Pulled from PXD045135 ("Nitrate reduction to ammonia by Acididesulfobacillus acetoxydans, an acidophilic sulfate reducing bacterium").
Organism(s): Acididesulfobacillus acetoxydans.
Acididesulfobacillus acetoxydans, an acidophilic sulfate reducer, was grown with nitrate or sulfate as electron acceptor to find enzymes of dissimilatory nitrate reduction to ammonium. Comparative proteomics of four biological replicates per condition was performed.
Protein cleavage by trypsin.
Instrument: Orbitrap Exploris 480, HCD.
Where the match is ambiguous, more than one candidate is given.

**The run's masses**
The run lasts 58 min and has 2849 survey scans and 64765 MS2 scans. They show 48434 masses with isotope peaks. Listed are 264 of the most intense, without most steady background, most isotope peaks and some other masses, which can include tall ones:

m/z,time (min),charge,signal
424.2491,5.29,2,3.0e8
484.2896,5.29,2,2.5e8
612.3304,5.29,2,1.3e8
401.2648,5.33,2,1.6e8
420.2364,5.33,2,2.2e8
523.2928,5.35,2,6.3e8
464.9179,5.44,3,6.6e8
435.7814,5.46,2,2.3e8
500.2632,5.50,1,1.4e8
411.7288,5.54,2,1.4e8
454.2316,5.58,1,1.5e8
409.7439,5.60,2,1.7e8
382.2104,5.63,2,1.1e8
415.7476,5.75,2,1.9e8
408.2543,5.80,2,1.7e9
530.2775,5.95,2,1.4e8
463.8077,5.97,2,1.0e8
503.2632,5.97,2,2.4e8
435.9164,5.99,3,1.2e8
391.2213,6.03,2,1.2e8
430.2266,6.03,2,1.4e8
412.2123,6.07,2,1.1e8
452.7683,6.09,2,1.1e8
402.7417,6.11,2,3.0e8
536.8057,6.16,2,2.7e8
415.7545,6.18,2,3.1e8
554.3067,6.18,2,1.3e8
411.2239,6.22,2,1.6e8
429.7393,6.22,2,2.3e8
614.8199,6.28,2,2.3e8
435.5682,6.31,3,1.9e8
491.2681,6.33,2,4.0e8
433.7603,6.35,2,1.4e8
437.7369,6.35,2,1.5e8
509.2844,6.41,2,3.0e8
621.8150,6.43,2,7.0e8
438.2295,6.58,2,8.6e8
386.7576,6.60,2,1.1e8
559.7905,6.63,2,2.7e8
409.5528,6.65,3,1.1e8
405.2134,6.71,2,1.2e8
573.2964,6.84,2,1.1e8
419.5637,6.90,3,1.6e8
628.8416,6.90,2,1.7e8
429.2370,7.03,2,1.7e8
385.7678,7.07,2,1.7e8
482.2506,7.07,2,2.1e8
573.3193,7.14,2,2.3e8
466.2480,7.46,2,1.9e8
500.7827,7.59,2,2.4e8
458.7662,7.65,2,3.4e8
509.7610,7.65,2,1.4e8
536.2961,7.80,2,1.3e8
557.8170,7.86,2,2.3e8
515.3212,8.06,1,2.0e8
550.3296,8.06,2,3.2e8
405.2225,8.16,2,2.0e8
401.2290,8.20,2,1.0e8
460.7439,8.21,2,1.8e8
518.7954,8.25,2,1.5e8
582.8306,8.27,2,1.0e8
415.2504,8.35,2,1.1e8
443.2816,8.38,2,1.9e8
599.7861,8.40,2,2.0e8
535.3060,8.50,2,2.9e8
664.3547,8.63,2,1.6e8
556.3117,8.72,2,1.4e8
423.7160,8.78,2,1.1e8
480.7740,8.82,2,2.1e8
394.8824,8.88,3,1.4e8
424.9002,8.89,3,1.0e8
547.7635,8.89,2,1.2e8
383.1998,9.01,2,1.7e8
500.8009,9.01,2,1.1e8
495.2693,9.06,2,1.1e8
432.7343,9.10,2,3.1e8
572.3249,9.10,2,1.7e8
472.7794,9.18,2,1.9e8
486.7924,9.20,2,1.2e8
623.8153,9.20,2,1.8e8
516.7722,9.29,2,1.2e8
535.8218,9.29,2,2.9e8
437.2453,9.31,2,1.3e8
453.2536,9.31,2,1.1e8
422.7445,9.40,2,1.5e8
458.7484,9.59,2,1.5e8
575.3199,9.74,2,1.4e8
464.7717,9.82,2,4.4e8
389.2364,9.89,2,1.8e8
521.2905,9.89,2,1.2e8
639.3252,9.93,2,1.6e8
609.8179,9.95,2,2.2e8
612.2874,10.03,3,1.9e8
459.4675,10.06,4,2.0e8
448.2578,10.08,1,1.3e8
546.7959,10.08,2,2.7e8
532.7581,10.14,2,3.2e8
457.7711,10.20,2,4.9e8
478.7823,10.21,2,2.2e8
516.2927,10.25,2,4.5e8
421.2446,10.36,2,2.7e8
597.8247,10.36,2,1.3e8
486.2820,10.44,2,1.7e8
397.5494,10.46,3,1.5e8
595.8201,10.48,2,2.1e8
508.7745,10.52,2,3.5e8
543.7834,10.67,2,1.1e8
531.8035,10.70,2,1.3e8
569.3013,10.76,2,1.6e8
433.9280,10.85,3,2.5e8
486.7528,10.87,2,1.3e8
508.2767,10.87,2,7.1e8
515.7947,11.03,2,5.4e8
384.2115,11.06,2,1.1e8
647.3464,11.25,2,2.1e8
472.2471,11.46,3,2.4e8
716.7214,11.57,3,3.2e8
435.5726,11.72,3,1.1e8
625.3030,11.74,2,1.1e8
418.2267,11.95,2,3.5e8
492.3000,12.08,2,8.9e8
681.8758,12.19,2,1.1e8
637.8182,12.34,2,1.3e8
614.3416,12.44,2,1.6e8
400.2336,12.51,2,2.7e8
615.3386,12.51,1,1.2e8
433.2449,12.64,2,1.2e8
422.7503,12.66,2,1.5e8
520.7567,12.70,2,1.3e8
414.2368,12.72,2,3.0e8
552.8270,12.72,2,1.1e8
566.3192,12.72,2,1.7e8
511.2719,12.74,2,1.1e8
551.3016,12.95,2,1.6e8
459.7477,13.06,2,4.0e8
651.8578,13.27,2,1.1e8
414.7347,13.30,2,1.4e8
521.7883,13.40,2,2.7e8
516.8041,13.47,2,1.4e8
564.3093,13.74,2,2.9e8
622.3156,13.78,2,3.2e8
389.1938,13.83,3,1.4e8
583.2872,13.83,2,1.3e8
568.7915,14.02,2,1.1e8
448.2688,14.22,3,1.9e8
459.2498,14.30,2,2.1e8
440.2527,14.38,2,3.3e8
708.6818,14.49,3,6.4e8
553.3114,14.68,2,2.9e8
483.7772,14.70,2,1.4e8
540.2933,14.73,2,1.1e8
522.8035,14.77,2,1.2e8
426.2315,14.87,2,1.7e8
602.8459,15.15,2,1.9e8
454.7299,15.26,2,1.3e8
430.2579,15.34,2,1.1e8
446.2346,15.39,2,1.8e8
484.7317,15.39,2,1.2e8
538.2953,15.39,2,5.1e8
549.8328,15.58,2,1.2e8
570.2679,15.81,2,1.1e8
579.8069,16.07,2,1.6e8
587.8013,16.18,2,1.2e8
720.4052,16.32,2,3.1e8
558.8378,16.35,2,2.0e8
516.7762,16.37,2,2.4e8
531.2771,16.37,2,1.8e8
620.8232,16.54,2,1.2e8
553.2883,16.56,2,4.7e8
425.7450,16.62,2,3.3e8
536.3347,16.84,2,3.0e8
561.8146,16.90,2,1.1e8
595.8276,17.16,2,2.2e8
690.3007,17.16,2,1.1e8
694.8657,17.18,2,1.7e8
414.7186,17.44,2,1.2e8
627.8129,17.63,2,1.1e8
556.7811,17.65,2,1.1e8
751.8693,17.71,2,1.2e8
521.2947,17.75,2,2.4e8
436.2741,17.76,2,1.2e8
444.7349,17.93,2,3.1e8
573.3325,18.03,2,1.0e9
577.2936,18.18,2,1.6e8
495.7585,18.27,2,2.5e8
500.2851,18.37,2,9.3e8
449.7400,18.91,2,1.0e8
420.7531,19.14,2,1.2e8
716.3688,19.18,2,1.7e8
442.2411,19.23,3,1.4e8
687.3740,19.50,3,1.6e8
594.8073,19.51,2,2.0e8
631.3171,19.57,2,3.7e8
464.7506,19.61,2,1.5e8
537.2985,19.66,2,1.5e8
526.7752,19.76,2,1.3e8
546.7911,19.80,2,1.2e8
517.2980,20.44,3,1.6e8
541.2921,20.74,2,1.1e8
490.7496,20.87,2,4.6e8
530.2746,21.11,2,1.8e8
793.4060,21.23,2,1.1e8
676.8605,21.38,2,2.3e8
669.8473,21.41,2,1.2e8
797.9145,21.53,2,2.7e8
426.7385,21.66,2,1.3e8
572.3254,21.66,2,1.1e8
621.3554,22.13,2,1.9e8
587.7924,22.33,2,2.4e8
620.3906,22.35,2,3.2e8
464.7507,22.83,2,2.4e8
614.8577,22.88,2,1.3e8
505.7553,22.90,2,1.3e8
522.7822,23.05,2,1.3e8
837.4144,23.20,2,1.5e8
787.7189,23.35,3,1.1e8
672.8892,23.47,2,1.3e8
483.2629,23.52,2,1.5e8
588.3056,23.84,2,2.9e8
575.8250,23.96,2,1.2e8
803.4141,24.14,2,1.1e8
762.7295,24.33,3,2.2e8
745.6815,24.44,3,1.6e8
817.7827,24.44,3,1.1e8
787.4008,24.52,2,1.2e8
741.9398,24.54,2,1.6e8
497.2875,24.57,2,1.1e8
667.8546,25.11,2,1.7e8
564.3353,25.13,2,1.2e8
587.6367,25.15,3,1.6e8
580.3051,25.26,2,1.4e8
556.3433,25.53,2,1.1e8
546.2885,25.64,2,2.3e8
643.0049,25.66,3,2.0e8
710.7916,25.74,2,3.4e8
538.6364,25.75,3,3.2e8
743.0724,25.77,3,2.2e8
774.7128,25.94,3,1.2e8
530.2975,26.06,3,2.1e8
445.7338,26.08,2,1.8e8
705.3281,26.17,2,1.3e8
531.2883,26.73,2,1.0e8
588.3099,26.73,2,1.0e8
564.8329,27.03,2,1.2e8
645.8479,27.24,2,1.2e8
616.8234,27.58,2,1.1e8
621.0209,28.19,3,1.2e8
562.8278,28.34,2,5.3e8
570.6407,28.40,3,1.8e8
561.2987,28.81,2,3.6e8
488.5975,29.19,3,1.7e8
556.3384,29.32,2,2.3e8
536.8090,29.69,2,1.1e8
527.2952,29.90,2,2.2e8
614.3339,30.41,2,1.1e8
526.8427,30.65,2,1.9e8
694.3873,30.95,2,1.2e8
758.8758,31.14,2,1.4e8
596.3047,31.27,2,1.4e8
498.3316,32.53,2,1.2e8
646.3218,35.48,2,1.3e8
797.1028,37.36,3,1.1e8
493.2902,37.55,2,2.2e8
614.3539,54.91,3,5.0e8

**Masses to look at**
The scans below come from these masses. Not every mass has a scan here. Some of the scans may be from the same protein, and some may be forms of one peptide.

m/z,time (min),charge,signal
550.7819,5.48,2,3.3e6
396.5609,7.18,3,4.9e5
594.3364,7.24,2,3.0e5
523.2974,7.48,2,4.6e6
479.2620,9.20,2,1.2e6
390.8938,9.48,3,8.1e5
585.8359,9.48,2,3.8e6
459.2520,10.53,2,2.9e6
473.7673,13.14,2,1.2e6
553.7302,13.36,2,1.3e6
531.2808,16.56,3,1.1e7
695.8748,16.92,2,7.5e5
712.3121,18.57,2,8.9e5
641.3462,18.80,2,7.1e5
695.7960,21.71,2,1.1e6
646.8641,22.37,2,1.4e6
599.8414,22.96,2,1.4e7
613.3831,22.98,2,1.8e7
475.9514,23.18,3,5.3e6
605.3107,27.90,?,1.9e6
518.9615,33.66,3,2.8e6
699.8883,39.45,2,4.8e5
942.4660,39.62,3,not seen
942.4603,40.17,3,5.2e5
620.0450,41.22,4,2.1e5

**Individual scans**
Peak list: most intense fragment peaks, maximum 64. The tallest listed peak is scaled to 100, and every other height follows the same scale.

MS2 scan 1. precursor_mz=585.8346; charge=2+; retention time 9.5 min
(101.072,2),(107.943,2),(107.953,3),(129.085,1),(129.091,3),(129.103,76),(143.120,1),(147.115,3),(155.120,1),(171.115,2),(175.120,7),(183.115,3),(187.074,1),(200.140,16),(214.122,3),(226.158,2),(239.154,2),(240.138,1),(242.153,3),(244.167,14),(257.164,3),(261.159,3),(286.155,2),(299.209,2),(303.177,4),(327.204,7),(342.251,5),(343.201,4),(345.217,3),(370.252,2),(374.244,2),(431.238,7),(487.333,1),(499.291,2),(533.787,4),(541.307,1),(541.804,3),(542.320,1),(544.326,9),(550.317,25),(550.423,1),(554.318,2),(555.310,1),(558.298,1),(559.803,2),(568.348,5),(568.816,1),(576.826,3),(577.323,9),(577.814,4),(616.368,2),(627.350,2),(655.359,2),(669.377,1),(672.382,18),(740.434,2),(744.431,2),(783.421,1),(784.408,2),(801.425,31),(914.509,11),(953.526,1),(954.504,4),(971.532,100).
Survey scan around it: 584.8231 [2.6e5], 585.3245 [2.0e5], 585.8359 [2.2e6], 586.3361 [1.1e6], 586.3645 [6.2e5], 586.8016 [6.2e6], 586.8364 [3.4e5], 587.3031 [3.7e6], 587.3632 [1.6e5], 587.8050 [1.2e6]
Candidate: AKGLEQLQQR
Certainty: very high
Runners-up: none found
Ions assigned: 101.072 -> Imm-Q, 143.120 -> internal GL-CO, 171.115 -> internal GL, 175.120 -> y1, 183.115 -> b2-NH3, 200.140 -> b2, 239.154 -> b3-H2O, 240.138 -> b3-NH3, 242.153 -> internal QL, 257.164 -> b3, 286.155 -> y2-NH3, 299.209 -> internal KGL, 303.177 -> y2, 431.238 -> y3, 499.291 -> b5, 541.307 -> y9-H2O^2, 541.804 -> y9-NH3^2, 544.326 -> y4, 550.317 -> y9^2, 576.826 -> precursor-H2O^2, 577.323 -> precursor-NH3^2, 627.350 -> b6, 655.359 -> y5-NH3, 672.382 -> y5, 740.434 -> b7, 783.421 -> y6-H2O, 801.425 -> y6, 914.509 -> y7, 953.526 -> y8-H2O, 954.504 -> y8-NH3, 971.532 -> y8

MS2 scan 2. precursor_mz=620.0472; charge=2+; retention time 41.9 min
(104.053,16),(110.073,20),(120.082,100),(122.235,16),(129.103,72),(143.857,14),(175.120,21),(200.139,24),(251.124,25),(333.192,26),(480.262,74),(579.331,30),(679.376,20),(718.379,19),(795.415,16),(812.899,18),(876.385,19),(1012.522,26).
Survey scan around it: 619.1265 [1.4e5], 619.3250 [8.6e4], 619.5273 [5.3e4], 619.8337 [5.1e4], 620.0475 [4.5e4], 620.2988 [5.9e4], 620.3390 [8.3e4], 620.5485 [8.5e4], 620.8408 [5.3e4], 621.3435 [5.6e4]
Candidate: unassigned

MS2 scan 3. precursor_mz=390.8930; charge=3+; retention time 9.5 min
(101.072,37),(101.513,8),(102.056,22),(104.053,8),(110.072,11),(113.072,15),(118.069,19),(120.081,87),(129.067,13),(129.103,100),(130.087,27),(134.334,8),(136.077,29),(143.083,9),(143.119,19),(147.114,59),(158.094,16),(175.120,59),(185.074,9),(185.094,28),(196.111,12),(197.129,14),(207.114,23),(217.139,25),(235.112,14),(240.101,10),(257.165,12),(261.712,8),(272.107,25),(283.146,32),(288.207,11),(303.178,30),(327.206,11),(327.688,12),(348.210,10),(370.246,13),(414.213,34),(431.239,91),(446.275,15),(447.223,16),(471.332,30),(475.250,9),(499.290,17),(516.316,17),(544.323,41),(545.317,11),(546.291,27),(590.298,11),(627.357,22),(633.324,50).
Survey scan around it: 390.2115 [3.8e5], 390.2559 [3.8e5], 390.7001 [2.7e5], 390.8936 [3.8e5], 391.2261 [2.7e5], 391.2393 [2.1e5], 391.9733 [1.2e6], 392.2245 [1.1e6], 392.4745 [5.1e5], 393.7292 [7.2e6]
Same neutral mass as scan 1, at another charge and at about the same time. The peaks in common include that scan's b3, b5, y1, y2, y3 and y4.
Candidate: AKGLEQLQQR
Certainty: very high
Runners-up: none found
Ions assigned: 101.072 -> Imm-Q, 102.056 -> Imm-E, 120.081 -> b3-H2O^2, 158.094 -> y1-NH3, 175.120 -> y1, 257.165 -> b3, 303.178 -> y2, 370.246 -> b4, 414.213 -> y3-NH3, 431.239 -> y3, 499.290 -> b5, 544.323 -> y4

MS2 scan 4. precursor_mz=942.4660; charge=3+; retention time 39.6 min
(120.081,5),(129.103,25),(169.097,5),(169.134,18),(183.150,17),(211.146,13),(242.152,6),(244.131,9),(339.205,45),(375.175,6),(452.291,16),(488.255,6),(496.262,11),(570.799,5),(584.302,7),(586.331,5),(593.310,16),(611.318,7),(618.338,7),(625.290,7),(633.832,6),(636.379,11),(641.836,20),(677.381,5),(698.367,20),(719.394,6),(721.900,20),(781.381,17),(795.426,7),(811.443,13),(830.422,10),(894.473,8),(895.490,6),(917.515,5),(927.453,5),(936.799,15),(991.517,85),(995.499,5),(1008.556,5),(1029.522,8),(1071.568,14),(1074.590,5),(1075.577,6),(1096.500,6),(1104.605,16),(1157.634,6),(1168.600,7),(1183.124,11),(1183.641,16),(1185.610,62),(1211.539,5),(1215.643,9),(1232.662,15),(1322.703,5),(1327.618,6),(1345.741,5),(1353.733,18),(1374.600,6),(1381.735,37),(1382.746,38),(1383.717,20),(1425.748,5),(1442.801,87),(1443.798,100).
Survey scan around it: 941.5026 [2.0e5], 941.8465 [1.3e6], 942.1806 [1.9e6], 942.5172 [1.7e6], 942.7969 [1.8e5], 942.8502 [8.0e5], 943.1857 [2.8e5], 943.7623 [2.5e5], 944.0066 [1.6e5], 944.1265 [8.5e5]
Candidate: MSLNLRYPVTFKYDDMMTPFQAR at M+1
Certainty: high
Runners-up: none found
Ions assigned: 120.081 -> Imm-F, 488.255 -> b8^2, 618.338 -> y5, 698.367 -> b6-NH3, 719.394 -> y6, 1074.590 -> b9, 1096.500 -> y9, 1157.634 -> b10-H2O, 1211.539 -> y10, 1322.703 -> b11, 1374.600 -> y11

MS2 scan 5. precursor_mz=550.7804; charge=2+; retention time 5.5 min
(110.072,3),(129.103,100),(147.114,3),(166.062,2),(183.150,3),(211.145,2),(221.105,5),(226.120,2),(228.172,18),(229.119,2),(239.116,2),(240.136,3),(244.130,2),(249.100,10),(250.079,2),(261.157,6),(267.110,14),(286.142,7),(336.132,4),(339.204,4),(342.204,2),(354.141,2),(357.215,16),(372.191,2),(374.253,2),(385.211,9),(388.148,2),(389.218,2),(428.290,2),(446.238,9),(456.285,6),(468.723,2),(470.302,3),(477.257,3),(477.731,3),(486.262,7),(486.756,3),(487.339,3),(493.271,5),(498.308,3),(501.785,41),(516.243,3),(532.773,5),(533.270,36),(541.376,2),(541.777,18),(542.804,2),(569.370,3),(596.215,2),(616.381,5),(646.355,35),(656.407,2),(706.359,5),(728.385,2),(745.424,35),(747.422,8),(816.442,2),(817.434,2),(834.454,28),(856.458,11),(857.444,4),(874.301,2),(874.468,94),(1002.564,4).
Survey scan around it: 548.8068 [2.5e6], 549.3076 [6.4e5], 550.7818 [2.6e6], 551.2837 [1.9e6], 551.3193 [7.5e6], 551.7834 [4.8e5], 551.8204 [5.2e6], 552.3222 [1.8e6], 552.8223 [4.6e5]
Candidate: EHSMEIARK
Certainty: very high
Runners-up: none found
Ions assigned: 110.072 -> Imm-H, 129.103 -> y1-H2O, 147.114 -> y1, 239.116 -> a2, 249.100 -> b2-H2O, 267.110 -> b2, 336.132 -> b3-H2O, 354.141 -> b3, 374.253 -> y3, 468.723 -> b8-H2O^2, 477.257 -> y8-H2O^2, 477.731 -> b8^2, 486.262 -> y8^2, 487.339 -> y4, 541.777 -> precursor-H2O^2, 596.215 -> b5-H2O, 616.381 -> y5, 747.422 -> y6, 816.442 -> y7-H2O, 817.434 -> y7-NH3, 834.454 -> y7

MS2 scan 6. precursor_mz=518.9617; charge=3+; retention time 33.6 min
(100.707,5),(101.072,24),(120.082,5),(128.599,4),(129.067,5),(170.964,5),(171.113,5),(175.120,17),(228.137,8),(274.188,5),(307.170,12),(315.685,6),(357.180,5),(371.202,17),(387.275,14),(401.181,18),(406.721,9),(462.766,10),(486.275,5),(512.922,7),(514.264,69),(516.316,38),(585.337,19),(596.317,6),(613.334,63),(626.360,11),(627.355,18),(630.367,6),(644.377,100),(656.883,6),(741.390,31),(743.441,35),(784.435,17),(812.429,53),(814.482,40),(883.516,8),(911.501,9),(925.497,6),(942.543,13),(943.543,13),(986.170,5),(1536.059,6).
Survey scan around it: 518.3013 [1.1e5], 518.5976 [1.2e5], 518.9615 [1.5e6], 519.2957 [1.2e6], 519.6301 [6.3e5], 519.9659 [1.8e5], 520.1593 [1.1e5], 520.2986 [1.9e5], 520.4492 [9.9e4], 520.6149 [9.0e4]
Candidate: RDELVQAVQELVR
Certainty: very high
Runners-up: none found
Ions assigned: 101.072 -> Imm-Q, 171.113 -> internal AV, 175.120 -> y1, 228.137 -> internal VQ, 274.188 -> y2, 307.170 -> b5^2, 357.180 -> internal VQE, 371.202 -> b6^2, 387.275 -> y3, 401.181 -> b3, 406.721 -> b7^2, 462.766 -> y8-H2O^2, 514.264 -> b4, 516.316 -> y4, 585.337 -> a5, 613.334 -> b5, 626.360 -> y5-H2O, 627.355 -> y5-NH3, 644.377 -> y5, 741.390 -> b6, 743.441 -> y6, 784.435 -> a7, 812.429 -> b7, 814.482 -> y7, 911.501 -> b8, 942.543 -> y8, 943.543 -> y8 13C

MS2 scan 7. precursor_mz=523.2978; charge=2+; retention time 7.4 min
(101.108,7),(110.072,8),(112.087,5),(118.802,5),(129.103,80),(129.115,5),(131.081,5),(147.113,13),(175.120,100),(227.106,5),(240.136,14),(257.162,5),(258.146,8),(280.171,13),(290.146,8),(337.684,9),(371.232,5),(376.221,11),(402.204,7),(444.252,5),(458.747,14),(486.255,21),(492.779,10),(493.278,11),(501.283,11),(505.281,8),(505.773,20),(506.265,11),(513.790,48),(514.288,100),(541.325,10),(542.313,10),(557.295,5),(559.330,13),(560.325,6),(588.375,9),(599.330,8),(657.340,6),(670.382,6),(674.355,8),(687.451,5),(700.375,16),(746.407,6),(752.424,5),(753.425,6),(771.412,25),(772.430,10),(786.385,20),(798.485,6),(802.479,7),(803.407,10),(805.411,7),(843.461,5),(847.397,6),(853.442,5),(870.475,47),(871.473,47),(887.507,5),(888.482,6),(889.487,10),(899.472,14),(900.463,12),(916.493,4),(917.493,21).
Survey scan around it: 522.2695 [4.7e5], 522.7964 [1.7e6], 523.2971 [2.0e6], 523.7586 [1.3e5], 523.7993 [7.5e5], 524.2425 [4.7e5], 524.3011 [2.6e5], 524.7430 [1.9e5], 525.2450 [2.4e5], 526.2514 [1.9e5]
Candidate: KDDVVLTQK
Certainty: high
Runners-up: none found
Ions assigned: 101.108 -> a1, 129.103 -> y1-H2O, 147.113 -> y1, 227.106 -> b2-NH3, 257.162 -> y2-H2O, 258.146 -> y2-NH3, 376.221 -> y3, 514.288 -> precursor-H2O^2, 557.295 -> b5, 588.375 -> y5, 670.382 -> b6, 687.451 -> y6, 753.425 -> b7-H2O, 771.412 -> b7, 802.479 -> y7, 899.472 -> b8, 900.463 -> y8-NH3, 917.493 -> y8
Further peaks fit a co-eluting peptide: KLEDLRDR/2 at m/z 522.79, with 175.120 -> y1, 290.146 -> y2, 371.232 -> b3, 486.255 -> b4, 559.330 -> y4, 803.407 -> y6, 870.475 -> b7, 916.493 -> y7

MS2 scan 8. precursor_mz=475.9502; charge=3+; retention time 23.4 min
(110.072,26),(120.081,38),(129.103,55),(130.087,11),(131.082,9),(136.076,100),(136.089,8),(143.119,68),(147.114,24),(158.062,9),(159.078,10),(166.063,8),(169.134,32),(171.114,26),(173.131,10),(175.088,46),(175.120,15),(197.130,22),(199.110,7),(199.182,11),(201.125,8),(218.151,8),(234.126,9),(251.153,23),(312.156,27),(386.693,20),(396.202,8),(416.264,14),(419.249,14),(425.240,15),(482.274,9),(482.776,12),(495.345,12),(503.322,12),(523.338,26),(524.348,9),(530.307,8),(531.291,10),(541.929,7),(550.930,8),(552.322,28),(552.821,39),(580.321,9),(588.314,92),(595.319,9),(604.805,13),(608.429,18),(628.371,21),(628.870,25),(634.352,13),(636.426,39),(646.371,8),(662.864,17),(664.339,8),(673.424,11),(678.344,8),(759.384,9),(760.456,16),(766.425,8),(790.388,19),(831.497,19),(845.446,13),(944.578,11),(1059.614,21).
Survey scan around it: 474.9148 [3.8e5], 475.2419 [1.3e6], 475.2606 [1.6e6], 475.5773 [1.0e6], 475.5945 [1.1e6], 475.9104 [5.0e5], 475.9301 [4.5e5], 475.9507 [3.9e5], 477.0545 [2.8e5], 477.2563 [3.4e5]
Candidate: AVPVDLASGIEKVK
Certainty: very high
Runners-up: none found
Ions assigned: 129.103 -> y1-H2O, 130.087 -> y1-NH3, 143.119 -> a2, 147.114 -> y1, 171.114 -> b2, 419.249 -> y12^3, 503.322 -> y4, 530.307 -> y10^2, 628.371 -> y12^2, 628.870 -> y12^2 13C, 673.424 -> y6, 760.456 -> y7, 831.497 -> y8, 944.578 -> y9, 1059.614 -> y10

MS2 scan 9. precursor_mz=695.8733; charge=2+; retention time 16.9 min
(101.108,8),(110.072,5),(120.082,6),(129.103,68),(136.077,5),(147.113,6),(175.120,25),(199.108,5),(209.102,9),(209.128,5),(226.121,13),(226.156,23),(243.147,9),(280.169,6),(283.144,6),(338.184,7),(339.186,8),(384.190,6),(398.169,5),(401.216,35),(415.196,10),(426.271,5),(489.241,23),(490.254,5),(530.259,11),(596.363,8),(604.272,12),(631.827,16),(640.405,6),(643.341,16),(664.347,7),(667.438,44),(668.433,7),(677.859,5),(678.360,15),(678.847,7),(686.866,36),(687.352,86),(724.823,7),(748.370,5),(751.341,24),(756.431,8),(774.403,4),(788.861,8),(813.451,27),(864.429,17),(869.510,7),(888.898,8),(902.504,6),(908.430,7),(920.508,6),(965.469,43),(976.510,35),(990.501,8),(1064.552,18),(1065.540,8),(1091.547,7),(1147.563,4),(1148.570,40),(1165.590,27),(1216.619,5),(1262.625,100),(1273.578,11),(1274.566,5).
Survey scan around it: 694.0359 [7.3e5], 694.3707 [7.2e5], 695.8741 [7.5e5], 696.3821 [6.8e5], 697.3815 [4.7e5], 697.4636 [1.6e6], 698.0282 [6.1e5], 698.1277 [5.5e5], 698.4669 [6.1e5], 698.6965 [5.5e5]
Candidate: KPTVTLFDGQER
Certainty: very high
Runners-up: none found
Ions assigned: 101.108 -> a1, 120.082 -> Imm-F, 175.120 -> y1, 199.108 -> internal PT, 209.128 -> b2-NH3, 226.156 -> b2, 415.196 -> y3-NH3, 426.271 -> b4, 489.241 -> y4, 604.272 -> y5, 631.827 -> y11^2, 640.405 -> b6, 686.866 -> precursor-H2O^2, 687.352 -> precursor-NH3^2, 751.341 -> y6, 864.429 -> y7, 902.504 -> b8, 965.469 -> y8, 1064.552 -> y9, 1148.570 -> y10-NH3, 1165.590 -> y10, 1216.619 -> b11
Further peaks fit a co-eluting peptide: KNGDYGLLEPER/2 at m/z 695.86, with 243.147 -> b2, 401.216 -> y3, 530.259 -> y4, 643.341 -> y5, 748.370 -> b7, 756.431 -> y6, 813.451 -> y7, 976.510 -> y8, 990.501 -> b9, 1091.547 -> y9

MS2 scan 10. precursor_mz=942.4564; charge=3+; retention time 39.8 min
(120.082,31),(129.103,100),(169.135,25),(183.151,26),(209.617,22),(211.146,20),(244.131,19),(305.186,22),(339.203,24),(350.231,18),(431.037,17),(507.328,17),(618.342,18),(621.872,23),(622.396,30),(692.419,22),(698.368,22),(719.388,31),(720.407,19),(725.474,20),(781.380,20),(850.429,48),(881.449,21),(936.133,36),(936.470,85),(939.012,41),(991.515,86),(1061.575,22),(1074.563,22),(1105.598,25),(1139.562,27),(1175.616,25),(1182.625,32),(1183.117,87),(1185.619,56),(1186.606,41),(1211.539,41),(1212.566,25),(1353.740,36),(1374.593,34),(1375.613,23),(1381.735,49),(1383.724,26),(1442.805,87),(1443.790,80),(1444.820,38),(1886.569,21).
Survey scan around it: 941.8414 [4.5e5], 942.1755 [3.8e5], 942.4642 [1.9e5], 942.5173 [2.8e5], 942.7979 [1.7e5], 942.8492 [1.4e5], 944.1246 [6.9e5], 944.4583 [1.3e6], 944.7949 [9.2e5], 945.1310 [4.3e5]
Candidate: MSLNLRYPVTFKYDDMMTPFQAR at M+1
Certainty: moderate
Runners-up: MSLN(deam)LRYPVTFKYDDMMTPFQAR [very low]
The extra dalton could be deamidation or an isotope peak.
Ions assigned for the first candidate: 120.082 -> Imm-F, 618.342 -> y5, 698.368 -> b6-NH3, 719.388 -> y6, 850.429 -> y7, 936.133 -> precursor-H2O^3, 936.470 -> precursor-NH3^3, 1175.616 -> b10, 1211.539 -> y10, 1374.593 -> y11

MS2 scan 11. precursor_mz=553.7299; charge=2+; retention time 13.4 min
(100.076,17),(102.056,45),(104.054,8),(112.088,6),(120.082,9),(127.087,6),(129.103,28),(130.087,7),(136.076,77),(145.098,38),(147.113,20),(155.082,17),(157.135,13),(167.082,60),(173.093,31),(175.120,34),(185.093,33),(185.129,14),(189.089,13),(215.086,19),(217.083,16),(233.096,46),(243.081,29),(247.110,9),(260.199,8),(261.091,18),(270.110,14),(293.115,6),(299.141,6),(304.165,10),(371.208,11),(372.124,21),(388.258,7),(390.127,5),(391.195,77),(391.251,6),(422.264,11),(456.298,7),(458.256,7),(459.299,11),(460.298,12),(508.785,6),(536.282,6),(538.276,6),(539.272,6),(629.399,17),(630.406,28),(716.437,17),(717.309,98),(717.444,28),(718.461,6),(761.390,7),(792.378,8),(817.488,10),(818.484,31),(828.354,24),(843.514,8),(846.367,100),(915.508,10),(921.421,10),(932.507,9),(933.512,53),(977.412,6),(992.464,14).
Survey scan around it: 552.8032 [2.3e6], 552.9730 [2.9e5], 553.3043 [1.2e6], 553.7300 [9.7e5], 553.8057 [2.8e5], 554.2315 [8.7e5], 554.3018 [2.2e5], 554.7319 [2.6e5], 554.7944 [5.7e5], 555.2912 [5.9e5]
Candidate: EMEYYSER
Certainty: very high
Runners-up: none found
Ions assigned: 102.056 -> a1, 104.054 -> Imm-M, 112.088 -> Imm-R-NH3, 136.076 -> Imm-Y, 175.120 -> y1, 189.089 -> internal SE-CO, 217.083 -> internal SE, 233.096 -> a2, 243.081 -> b2-H2O, 261.091 -> b2, 293.115 -> internal EY, 304.165 -> y2, 372.124 -> b3-H2O, 390.127 -> b3, 391.195 -> y3, 828.354 -> y6-H2O, 846.367 -> y6, 977.412 -> y7

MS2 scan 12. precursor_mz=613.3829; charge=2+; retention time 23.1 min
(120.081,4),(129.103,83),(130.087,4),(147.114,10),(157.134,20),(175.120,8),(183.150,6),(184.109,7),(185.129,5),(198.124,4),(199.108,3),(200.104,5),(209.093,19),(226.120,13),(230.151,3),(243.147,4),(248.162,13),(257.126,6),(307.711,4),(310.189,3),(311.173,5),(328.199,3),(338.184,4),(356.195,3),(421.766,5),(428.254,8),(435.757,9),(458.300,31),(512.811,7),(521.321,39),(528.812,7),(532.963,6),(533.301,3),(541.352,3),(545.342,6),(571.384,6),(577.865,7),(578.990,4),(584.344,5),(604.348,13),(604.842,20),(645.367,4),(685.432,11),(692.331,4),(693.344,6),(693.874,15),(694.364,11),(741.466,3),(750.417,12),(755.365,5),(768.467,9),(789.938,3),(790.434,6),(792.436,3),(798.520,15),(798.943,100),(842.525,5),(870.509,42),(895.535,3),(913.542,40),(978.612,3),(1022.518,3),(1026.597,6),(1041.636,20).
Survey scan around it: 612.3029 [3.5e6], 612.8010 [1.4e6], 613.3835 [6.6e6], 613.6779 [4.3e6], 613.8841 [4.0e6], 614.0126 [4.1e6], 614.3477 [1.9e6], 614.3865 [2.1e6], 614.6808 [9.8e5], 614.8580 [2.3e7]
Candidate: ALKDLNLPLTK
Certainty: very high
Runners-up: none found
Ions assigned: 129.103 -> y1-H2O, 130.087 -> y1-NH3, 147.114 -> y1, 157.134 -> a2, 185.129 -> b2, 230.151 -> y2-H2O, 248.162 -> y2, 328.199 -> b6^2, 428.254 -> b4, 458.300 -> y4, 512.811 -> y9-NH3^2, 521.321 -> y9^2, 571.384 -> y5, 577.865 -> y10^2, 685.432 -> y6, 768.467 -> b7, 798.520 -> y7, 895.535 -> y8-H2O, 913.542 -> y8, 978.612 -> b9, 1041.636 -> y9

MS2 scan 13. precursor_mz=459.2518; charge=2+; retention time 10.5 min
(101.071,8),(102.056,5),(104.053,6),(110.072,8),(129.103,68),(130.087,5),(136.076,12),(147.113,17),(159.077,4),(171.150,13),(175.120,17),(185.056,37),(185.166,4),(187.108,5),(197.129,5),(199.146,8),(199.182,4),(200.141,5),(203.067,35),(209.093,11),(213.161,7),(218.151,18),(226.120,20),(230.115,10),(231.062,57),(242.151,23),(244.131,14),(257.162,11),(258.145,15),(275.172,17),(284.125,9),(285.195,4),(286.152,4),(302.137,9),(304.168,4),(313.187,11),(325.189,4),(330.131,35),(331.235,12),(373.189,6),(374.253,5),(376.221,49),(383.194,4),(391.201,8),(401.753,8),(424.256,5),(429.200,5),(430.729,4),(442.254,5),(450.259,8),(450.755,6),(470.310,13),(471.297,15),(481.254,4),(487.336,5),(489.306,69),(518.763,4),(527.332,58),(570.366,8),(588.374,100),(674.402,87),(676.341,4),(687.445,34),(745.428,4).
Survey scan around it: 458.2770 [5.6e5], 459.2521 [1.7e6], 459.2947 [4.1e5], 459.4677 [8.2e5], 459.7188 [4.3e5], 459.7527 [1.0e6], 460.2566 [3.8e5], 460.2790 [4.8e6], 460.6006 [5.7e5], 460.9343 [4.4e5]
Compared with scan 7, the neutral mass is about 128.09 Da lighter. Shared peaks include that scan's y1, y3, y5 and y6. Shifted by that mass: that scan's b5 to 429.200 (b4 here).
Candidate: DDVVLTQK
Certainty: very high
Runners-up: none found
Ions assigned: 101.071 -> Imm-Q, 129.103 -> y1-H2O, 130.087 -> y1-NH3, 147.113 -> y1, 171.150 -> internal VV-CO, 185.166 -> internal VL-CO, 199.146 -> internal VV, 203.067 -> a2, 213.161 -> internal VL, 230.115 -> internal TQ, 231.062 -> b2, 257.162 -> y2-H2O, 258.145 -> y2-NH3, 275.172 -> y2, 302.137 -> a3, 330.131 -> b3, 376.221 -> y3, 429.200 -> b4, 471.297 -> y4-H2O, 489.306 -> y4, 570.366 -> y5-H2O, 588.374 -> y5, 687.445 -> y6
Further peaks fit a co-eluting peptide: DKFGPVVR/2 at m/z 459.27, with 175.120 -> y1, 244.131 -> b2, 391.201 -> b3, 470.310 -> y4, 527.332 -> y5, 674.402 -> y6

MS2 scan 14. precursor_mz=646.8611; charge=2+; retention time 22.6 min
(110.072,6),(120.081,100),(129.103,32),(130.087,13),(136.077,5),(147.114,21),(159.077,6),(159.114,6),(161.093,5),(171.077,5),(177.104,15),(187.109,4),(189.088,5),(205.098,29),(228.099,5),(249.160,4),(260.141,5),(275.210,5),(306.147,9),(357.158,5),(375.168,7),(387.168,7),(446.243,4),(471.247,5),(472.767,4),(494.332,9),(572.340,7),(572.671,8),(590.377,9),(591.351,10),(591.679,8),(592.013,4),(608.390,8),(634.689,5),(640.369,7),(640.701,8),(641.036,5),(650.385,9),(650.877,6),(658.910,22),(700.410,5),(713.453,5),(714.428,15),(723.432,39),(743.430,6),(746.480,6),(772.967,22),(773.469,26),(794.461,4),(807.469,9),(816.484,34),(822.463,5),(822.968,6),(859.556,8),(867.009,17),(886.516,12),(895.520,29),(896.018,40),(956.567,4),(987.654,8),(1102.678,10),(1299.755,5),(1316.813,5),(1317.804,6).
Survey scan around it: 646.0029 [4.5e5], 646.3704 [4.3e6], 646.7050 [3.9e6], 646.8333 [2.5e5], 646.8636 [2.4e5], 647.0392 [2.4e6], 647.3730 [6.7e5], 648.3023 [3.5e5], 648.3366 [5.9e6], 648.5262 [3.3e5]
Candidate: IYAHAIYELAK at M+1
Certainty: moderate
Runners-up: none found
Ions assigned: 110.072 -> Imm-H, 129.103 -> y1-H2O, 130.087 -> y1-NH3, 136.077 -> Imm-Y, 147.114 -> y1, 249.160 -> a2, 472.767 -> y8^2, 807.469 -> y7

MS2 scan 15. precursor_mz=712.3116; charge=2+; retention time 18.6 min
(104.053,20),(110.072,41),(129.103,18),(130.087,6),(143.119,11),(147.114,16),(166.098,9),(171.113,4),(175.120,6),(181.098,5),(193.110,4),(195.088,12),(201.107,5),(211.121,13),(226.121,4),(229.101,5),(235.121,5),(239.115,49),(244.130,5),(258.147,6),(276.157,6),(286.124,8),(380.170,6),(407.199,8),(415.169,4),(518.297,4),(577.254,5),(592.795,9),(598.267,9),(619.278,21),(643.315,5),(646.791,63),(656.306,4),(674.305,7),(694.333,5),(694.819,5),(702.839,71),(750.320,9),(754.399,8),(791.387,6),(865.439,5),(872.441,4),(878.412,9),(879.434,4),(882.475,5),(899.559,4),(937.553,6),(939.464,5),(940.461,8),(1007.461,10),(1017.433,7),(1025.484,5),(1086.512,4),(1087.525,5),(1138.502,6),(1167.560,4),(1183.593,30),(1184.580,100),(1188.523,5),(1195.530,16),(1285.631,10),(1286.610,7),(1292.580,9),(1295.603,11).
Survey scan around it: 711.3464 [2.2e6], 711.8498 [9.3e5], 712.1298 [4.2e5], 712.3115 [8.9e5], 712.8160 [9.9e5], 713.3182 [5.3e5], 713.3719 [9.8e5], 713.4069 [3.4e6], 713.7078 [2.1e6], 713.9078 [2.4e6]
Candidate: MPGMEKMPDMEK
Certainty: very high
Runners-up: none found
Ions assigned: 104.053 -> Imm-M, 129.103 -> y1-H2O, 130.087 -> y1-NH3, 147.114 -> y1, 201.107 -> a2, 229.101 -> b2, 258.147 -> y2-H2O, 276.157 -> y2, 286.124 -> b3, 407.199 -> y3, 415.169 -> internal PGME, 598.267 -> y10^2, 619.278 -> y5, 646.791 -> y11^2, 674.305 -> b6, 750.320 -> y6, 878.412 -> y7, 1007.461 -> y8, 1017.433 -> b9, 1138.502 -> y9, 1195.530 -> y10, 1292.580 -> y11

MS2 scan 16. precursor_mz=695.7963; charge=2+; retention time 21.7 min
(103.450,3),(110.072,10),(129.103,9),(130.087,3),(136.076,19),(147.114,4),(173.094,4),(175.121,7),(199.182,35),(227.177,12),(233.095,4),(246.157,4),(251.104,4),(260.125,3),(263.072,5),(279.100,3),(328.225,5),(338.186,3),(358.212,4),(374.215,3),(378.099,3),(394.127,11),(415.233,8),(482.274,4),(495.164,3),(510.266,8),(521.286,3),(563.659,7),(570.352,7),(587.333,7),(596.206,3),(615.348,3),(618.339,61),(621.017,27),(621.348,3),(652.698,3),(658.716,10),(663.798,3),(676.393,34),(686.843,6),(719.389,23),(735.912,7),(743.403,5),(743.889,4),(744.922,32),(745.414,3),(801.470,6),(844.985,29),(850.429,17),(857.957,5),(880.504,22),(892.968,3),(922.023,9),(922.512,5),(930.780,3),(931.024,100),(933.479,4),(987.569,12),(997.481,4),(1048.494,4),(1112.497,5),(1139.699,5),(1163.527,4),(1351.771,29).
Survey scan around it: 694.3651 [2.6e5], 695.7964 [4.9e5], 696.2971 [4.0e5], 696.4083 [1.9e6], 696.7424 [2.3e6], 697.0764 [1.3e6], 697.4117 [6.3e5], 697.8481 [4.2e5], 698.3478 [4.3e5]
Candidate: YDDM(ox)MTPFQAR
Certainty: very high
Runners-up: none found
Ions assigned: 136.076 -> Imm-Y, 175.121 -> y1, 246.157 -> y2, 251.104 -> a2, 279.100 -> b2, 374.215 -> y3, 378.099 -> internal DDM(ox), 394.127 -> b3, 495.164 -> internal DM(ox)MT, 521.286 -> y4, 618.339 -> y5, 663.798 -> precursor-CH4SO^2, 719.389 -> y6, 850.429 -> y7, 1048.494 -> y9-CH4SO, 1112.497 -> y9, 1163.527 -> y10-CH4SO
Further peaks fit a co-eluting peptide: IITASIHPDKIRDVIGPGGK/3 at m/z 696.41, with 147.114 -> y1, 227.177 -> b2, 328.225 -> b3, 358.212 -> y4, 415.233 -> y5, 1139.699 -> y11, 1351.771 -> y13

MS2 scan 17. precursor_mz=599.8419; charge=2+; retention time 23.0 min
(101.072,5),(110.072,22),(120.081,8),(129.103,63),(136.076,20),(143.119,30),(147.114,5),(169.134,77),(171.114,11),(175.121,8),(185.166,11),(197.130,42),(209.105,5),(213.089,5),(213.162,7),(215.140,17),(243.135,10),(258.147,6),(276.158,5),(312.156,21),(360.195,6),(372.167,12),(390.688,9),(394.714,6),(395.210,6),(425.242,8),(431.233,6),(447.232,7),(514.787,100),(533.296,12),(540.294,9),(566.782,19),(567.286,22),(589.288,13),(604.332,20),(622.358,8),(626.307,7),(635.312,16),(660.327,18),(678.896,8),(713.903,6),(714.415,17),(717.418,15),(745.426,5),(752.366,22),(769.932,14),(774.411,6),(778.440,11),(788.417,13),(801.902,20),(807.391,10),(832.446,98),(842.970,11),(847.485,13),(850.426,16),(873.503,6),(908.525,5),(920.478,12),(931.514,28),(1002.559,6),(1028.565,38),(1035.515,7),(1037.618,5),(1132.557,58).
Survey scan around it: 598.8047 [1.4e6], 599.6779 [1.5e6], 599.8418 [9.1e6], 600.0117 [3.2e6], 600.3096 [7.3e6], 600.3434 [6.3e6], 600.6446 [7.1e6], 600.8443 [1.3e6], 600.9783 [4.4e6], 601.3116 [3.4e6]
Relative to scan 8, the neutral mass is about 227.16 Da lighter. The peaks in common include that scan's b2 and y1. Moved by the same mass: scan 8's y4 to 276.158 (y2 here), y7 to 533.296 (y5 here), y8 to 604.332 (y6 here), y9 to 717.418 (y7 here), y10 to 832.446 (y8 here).
Candidate: AVPVDLASGIEK
Certainty: very high
Runners-up: none found
Ions assigned: 129.103 -> y1-H2O, 143.119 -> a2, 147.114 -> y1, 171.114 -> b2, 258.147 -> y2-H2O, 276.158 -> y2, 312.156 -> internal PVD, 425.242 -> internal PVDL, 514.787 -> y10^2, 533.296 -> y5, 604.332 -> y6, 717.418 -> y7, 832.446 -> y8, 931.514 -> y9, 1028.565 -> y10
Further peaks fit a co-eluting peptide: VPVYAHPDLFAGHYGR/3 at m/z 600.31, with 175.121 -> y1, 197.130 -> b2, 589.288 -> y5, 660.327 -> y6, 807.391 -> y7, 920.478 -> y8, 1132.557 -> y10

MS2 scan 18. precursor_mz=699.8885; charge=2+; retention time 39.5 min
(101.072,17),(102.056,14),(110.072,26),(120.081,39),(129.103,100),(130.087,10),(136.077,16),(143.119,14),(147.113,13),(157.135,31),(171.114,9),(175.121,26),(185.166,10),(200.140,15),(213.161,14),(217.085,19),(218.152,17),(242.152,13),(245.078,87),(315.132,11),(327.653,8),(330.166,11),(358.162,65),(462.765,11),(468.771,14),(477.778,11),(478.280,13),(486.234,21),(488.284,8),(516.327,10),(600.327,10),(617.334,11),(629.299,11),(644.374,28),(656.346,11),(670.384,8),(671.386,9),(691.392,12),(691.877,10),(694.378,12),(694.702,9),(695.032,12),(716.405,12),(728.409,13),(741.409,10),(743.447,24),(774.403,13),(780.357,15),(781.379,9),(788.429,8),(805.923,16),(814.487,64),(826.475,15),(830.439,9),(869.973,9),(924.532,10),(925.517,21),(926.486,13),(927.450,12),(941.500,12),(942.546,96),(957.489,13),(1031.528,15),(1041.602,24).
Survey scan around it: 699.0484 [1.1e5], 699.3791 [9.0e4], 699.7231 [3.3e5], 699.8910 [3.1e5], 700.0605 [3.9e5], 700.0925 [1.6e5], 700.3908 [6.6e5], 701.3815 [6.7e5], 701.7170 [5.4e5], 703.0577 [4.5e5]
Against scan 6, this peptide measures about 156.10 Da lighter. Recurring here: scan 6's y1, y4, y5, y6, y7 and y8. Moved by the same mass: scan 6's b3 to 245.078 (b2 here), b4 to 358.162 (b3 here).
Candidate: DELVQAVQELVR
Certainty: very high
Runners-up: none found
Ions assigned: 101.072 -> Imm-Q, 102.056 -> Imm-E, 175.121 -> y1, 217.085 -> a2, 245.078 -> b2, 330.166 -> a3, 358.162 -> b3, 462.765 -> y8-H2O^2, 516.327 -> y4, 644.374 -> y5, 743.447 -> y6, 814.487 -> y7, 924.532 -> y8-H2O, 925.517 -> y8-NH3, 942.546 -> y8, 1041.602 -> y9

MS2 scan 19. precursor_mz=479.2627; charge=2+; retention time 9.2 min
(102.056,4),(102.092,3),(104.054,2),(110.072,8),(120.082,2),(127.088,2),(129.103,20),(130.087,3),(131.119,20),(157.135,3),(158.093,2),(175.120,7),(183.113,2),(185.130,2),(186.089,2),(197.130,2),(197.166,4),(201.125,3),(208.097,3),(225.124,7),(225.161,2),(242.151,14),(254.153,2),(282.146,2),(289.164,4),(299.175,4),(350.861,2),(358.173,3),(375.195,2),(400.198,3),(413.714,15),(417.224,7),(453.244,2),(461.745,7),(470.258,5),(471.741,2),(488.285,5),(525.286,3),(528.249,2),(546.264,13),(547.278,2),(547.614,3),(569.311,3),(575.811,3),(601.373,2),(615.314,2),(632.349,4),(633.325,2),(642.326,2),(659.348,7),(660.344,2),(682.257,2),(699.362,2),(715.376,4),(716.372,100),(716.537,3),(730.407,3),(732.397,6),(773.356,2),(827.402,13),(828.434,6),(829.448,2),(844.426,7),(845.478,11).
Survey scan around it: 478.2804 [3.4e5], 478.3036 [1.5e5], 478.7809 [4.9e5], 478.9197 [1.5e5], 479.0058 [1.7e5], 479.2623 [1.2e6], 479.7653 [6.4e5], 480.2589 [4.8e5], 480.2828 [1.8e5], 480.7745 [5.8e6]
Candidate: LQGLEQNR
Certainty: very high
Runners-up: none found
Ions assigned: 102.056 -> Imm-E, 158.093 -> y1-NH3, 175.120 -> y1, 186.089 -> internal QG, 225.124 -> b2-NH3, 242.151 -> b2, 282.146 -> b3-NH3, 289.164 -> y2, 299.175 -> b3, 400.198 -> y3-NH3, 413.714 -> y7-H2O^2, 417.224 -> y3, 470.258 -> precursor-H2O^2, 528.249 -> y4-H2O, 546.264 -> y4, 642.326 -> y5-NH3, 659.348 -> y5, 716.372 -> y6, 827.402 -> y7-NH3, 844.426 -> y7

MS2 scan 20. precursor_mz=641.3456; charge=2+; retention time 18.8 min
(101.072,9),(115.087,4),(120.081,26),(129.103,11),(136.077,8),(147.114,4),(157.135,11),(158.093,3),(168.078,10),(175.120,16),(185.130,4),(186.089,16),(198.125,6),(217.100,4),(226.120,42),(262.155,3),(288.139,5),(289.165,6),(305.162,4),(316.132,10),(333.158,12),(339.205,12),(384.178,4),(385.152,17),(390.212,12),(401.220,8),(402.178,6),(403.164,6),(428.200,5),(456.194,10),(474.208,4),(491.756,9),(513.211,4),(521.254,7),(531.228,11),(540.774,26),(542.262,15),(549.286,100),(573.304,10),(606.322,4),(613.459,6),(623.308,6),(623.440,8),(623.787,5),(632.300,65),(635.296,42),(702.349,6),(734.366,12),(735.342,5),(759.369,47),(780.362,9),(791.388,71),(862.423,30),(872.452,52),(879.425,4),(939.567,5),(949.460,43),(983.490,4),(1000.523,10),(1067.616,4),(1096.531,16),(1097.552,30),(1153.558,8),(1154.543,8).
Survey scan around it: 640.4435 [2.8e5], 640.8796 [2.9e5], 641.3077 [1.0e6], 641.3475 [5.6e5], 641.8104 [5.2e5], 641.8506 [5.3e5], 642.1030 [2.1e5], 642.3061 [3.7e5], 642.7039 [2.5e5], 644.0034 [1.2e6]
Candidate: ALPQLGETAPER
Certainty: very high
Runners-up: none found
Ions assigned: 101.072 -> Imm-Q, 157.135 -> a2, 158.093 -> y1-NH3, 175.120 -> y1, 185.130 -> b2, 339.205 -> internal LPQ, 401.220 -> y3, 491.756 -> y9-H2O^2, 540.774 -> y10-NH3^2, 549.286 -> y10^2, 573.304 -> y5, 702.349 -> y6, 759.369 -> y7, 872.452 -> y8, 983.490 -> y9-NH3, 1000.523 -> y9, 1097.552 -> y10
Further peaks fit a co-eluting peptide: QGFSAGVNMTGGR/2 at m/z 641.31, with 186.089 -> b2, 289.165 -> y3, 333.158 -> b3, 390.212 -> y4, 521.254 -> y5, 635.296 -> y6, 734.366 -> y7, 791.388 -> y8, 862.423 -> y9, 949.460 -> y10, 1096.531 -> y11, 1153.558 -> y12

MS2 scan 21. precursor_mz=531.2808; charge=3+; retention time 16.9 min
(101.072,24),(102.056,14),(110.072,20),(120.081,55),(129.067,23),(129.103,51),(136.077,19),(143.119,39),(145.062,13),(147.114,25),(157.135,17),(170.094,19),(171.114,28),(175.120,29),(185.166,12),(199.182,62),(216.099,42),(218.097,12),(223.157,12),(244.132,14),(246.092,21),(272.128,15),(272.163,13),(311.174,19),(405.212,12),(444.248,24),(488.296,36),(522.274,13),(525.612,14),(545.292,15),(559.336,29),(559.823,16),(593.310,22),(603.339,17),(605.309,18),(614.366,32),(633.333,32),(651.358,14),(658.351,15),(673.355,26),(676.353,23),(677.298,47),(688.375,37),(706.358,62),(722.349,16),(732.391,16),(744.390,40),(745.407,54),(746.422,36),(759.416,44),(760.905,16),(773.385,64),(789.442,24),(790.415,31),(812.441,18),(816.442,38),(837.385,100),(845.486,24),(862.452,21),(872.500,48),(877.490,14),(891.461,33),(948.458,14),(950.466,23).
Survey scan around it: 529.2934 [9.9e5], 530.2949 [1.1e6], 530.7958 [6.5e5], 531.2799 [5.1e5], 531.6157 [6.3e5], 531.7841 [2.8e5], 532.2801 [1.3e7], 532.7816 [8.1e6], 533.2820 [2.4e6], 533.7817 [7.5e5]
Candidate: AGSGNSFVLAEAGAGRK
Certainty: very high
Runners-up: none found
Ions assigned: 101.072 -> a2, 102.056 -> Imm-E, 120.081 -> Imm-F, 129.067 -> b2, 129.103 -> y1-H2O, 147.114 -> y1, 216.099 -> b3, 272.128 -> internal AEA, 488.296 -> y5, 559.336 -> y6, 559.823 -> y11^2, 603.339 -> y12^2, 651.358 -> y13-H2O^2, 688.375 -> y7, 732.391 -> y15^2, 759.416 -> y8, 760.905 -> y16^2, 872.500 -> y9

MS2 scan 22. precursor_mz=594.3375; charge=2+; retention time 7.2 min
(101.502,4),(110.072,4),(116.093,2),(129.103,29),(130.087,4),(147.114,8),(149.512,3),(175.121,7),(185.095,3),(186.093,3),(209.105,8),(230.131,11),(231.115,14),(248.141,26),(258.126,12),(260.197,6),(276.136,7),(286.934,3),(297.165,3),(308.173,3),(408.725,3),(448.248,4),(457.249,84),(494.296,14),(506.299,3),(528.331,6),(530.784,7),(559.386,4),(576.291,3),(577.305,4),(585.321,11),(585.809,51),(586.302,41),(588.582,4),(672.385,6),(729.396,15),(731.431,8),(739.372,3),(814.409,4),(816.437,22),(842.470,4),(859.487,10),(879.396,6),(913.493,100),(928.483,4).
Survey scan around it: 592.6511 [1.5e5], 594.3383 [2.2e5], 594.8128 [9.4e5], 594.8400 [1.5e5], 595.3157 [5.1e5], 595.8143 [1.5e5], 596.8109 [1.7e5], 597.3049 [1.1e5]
Candidate: AEKQGDTVVIK
Certainty: very high
Runners-up: none found
Ions assigned: 129.103 -> y1-H2O, 130.087 -> y1-NH3, 147.114 -> y1, 260.197 -> y2, 457.249 -> b4, 494.296 -> y9^2, 559.386 -> y5, 585.321 -> precursor-H2O^2, 731.431 -> y7, 842.470 -> y8-NH3, 859.487 -> y8, 928.483 -> b9
Further peaks fit a co-eluting peptide: QFPSGGSPQKR/2 at m/z 594.81, with 175.121 -> y1, 276.136 -> b2, 528.331 -> y4, 672.385 -> y6, 816.437 -> y8, 913.493 -> y9

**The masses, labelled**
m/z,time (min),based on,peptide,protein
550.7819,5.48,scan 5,EHSMEIARK,2Fe-2S ferredoxin-type iron-sulfur binding domain protein (A0A8S0XXD4)
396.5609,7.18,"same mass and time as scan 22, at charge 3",AEKQGDTVVIK,Beta-Ala-Xaa dipeptidase (A0A8S0WPU6)
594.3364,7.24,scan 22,AEKQGDTVVIK,Beta-Ala-Xaa dipeptidase (A0A8S0WPU6)
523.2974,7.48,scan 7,KDDVVLTQK,2Fe-2S ferredoxin-type iron-sulfur binding domain protein (A0A8S0XXD4)
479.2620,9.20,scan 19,LQGLEQNR,Probable RNA and SrmB- binding site of polymerase A (A0A8S0Y3P8)
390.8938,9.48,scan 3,AKGLEQLQQR,2Fe-2S ferredoxin-type iron-sulfur binding domain protein (A0A8S0XXD4)
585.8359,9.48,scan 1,AKGLEQLQQR,2Fe-2S ferredoxin-type iron-sulfur binding domain protein (A0A8S0XXD4)
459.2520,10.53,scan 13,DDVVLTQK,2Fe-2S ferredoxin-type iron-sulfur binding domain protein (A0A8S0XXD4)
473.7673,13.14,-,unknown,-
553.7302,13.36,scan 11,EMEYYSER,Beta-Ala-Xaa dipeptidase (A0A8S0WPU6)
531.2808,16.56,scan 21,AGSGNSFVLAEAGAGRK,2Fe-2S ferredoxin-type iron-sulfur binding domain protein (A0A8S0XXD4)
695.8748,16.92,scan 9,KPTVTLFDGQER,Probable RNA and SrmB- binding site of polymerase A (A0A8S0Y3P8)
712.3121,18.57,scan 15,MPGMEKMPDMEK,2Fe-2S ferredoxin-type iron-sulfur binding domain protein (A0A8S0XXD4)
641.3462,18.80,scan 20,ALPQLGETAPER,Probable RNA and SrmB- binding site of polymerase A (A0A8S0Y3P8)
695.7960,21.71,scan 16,YDDM(ox)MTPFQAR,Beta-Ala-Xaa dipeptidase (A0A8S0WPU6)
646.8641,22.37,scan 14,IYAHAIYELAK at M+1 (uncertain),"Beta-Ala-Xaa dipeptidase (A0A8S0WPU6), if the peptide is right"
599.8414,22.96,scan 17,AVPVDLASGIEK,2Fe-2S ferredoxin-type iron-sulfur binding domain protein (A0A8S0XXD4)
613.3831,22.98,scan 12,ALKDLNLPLTK,Beta-Ala-Xaa dipeptidase (A0A8S0WPU6)
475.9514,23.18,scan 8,AVPVDLASGIEKVK,2Fe-2S ferredoxin-type iron-sulfur binding domain protein (A0A8S0XXD4)
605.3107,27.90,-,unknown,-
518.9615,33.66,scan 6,RDELVQAVQELVR,Beta-Ala-Xaa dipeptidase (A0A8S0WPU6)
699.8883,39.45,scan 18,DELVQAVQELVR,Beta-Ala-Xaa dipeptidase (A0A8S0WPU6)
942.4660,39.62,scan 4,MSLNLRYPVTFKYDDMMTPFQAR at M+1,Beta-Ala-Xaa dipeptidase (A0A8S0WPU6)
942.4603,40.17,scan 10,MSLNLRYPVTFKYDDMMTPFQAR at M+1 (uncertain),Beta-Ala-Xaa dipeptidase (A0A8S0WPU6)
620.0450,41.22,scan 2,unknown,-

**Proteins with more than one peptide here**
- Scans 1, 3, 5, 7, 8, 13, 15, 17 and 21: 8 peptides of 2Fe-2S ferredoxin-type iron-sulfur binding domain protein (DEACI_0771, A0A8S0XXD4). These scans cover residues 4-15, 107-120, 241-250, 469-493 and 577-585 of its 611 residues.
- Scans 4, 6, 10, 11, 12, 16, 18 and 22: 7 peptides of Beta-Ala-Xaa dipeptidase (DEACI_2857, A0A8S0WPU6). These scans cover residues 11-23, 128-138, 154-161, 244-254 and 337-359 of its 459 residues. Scan 14 may belong here too.
- Scans 9, 19 and 20: 3 peptides of Probable RNA and SrmB- binding site of polymerase A (DEACI_1963, A0A8S0Y3P8). These scans cover residues 68-79, 169-180 and 217-224 of its 524 residues.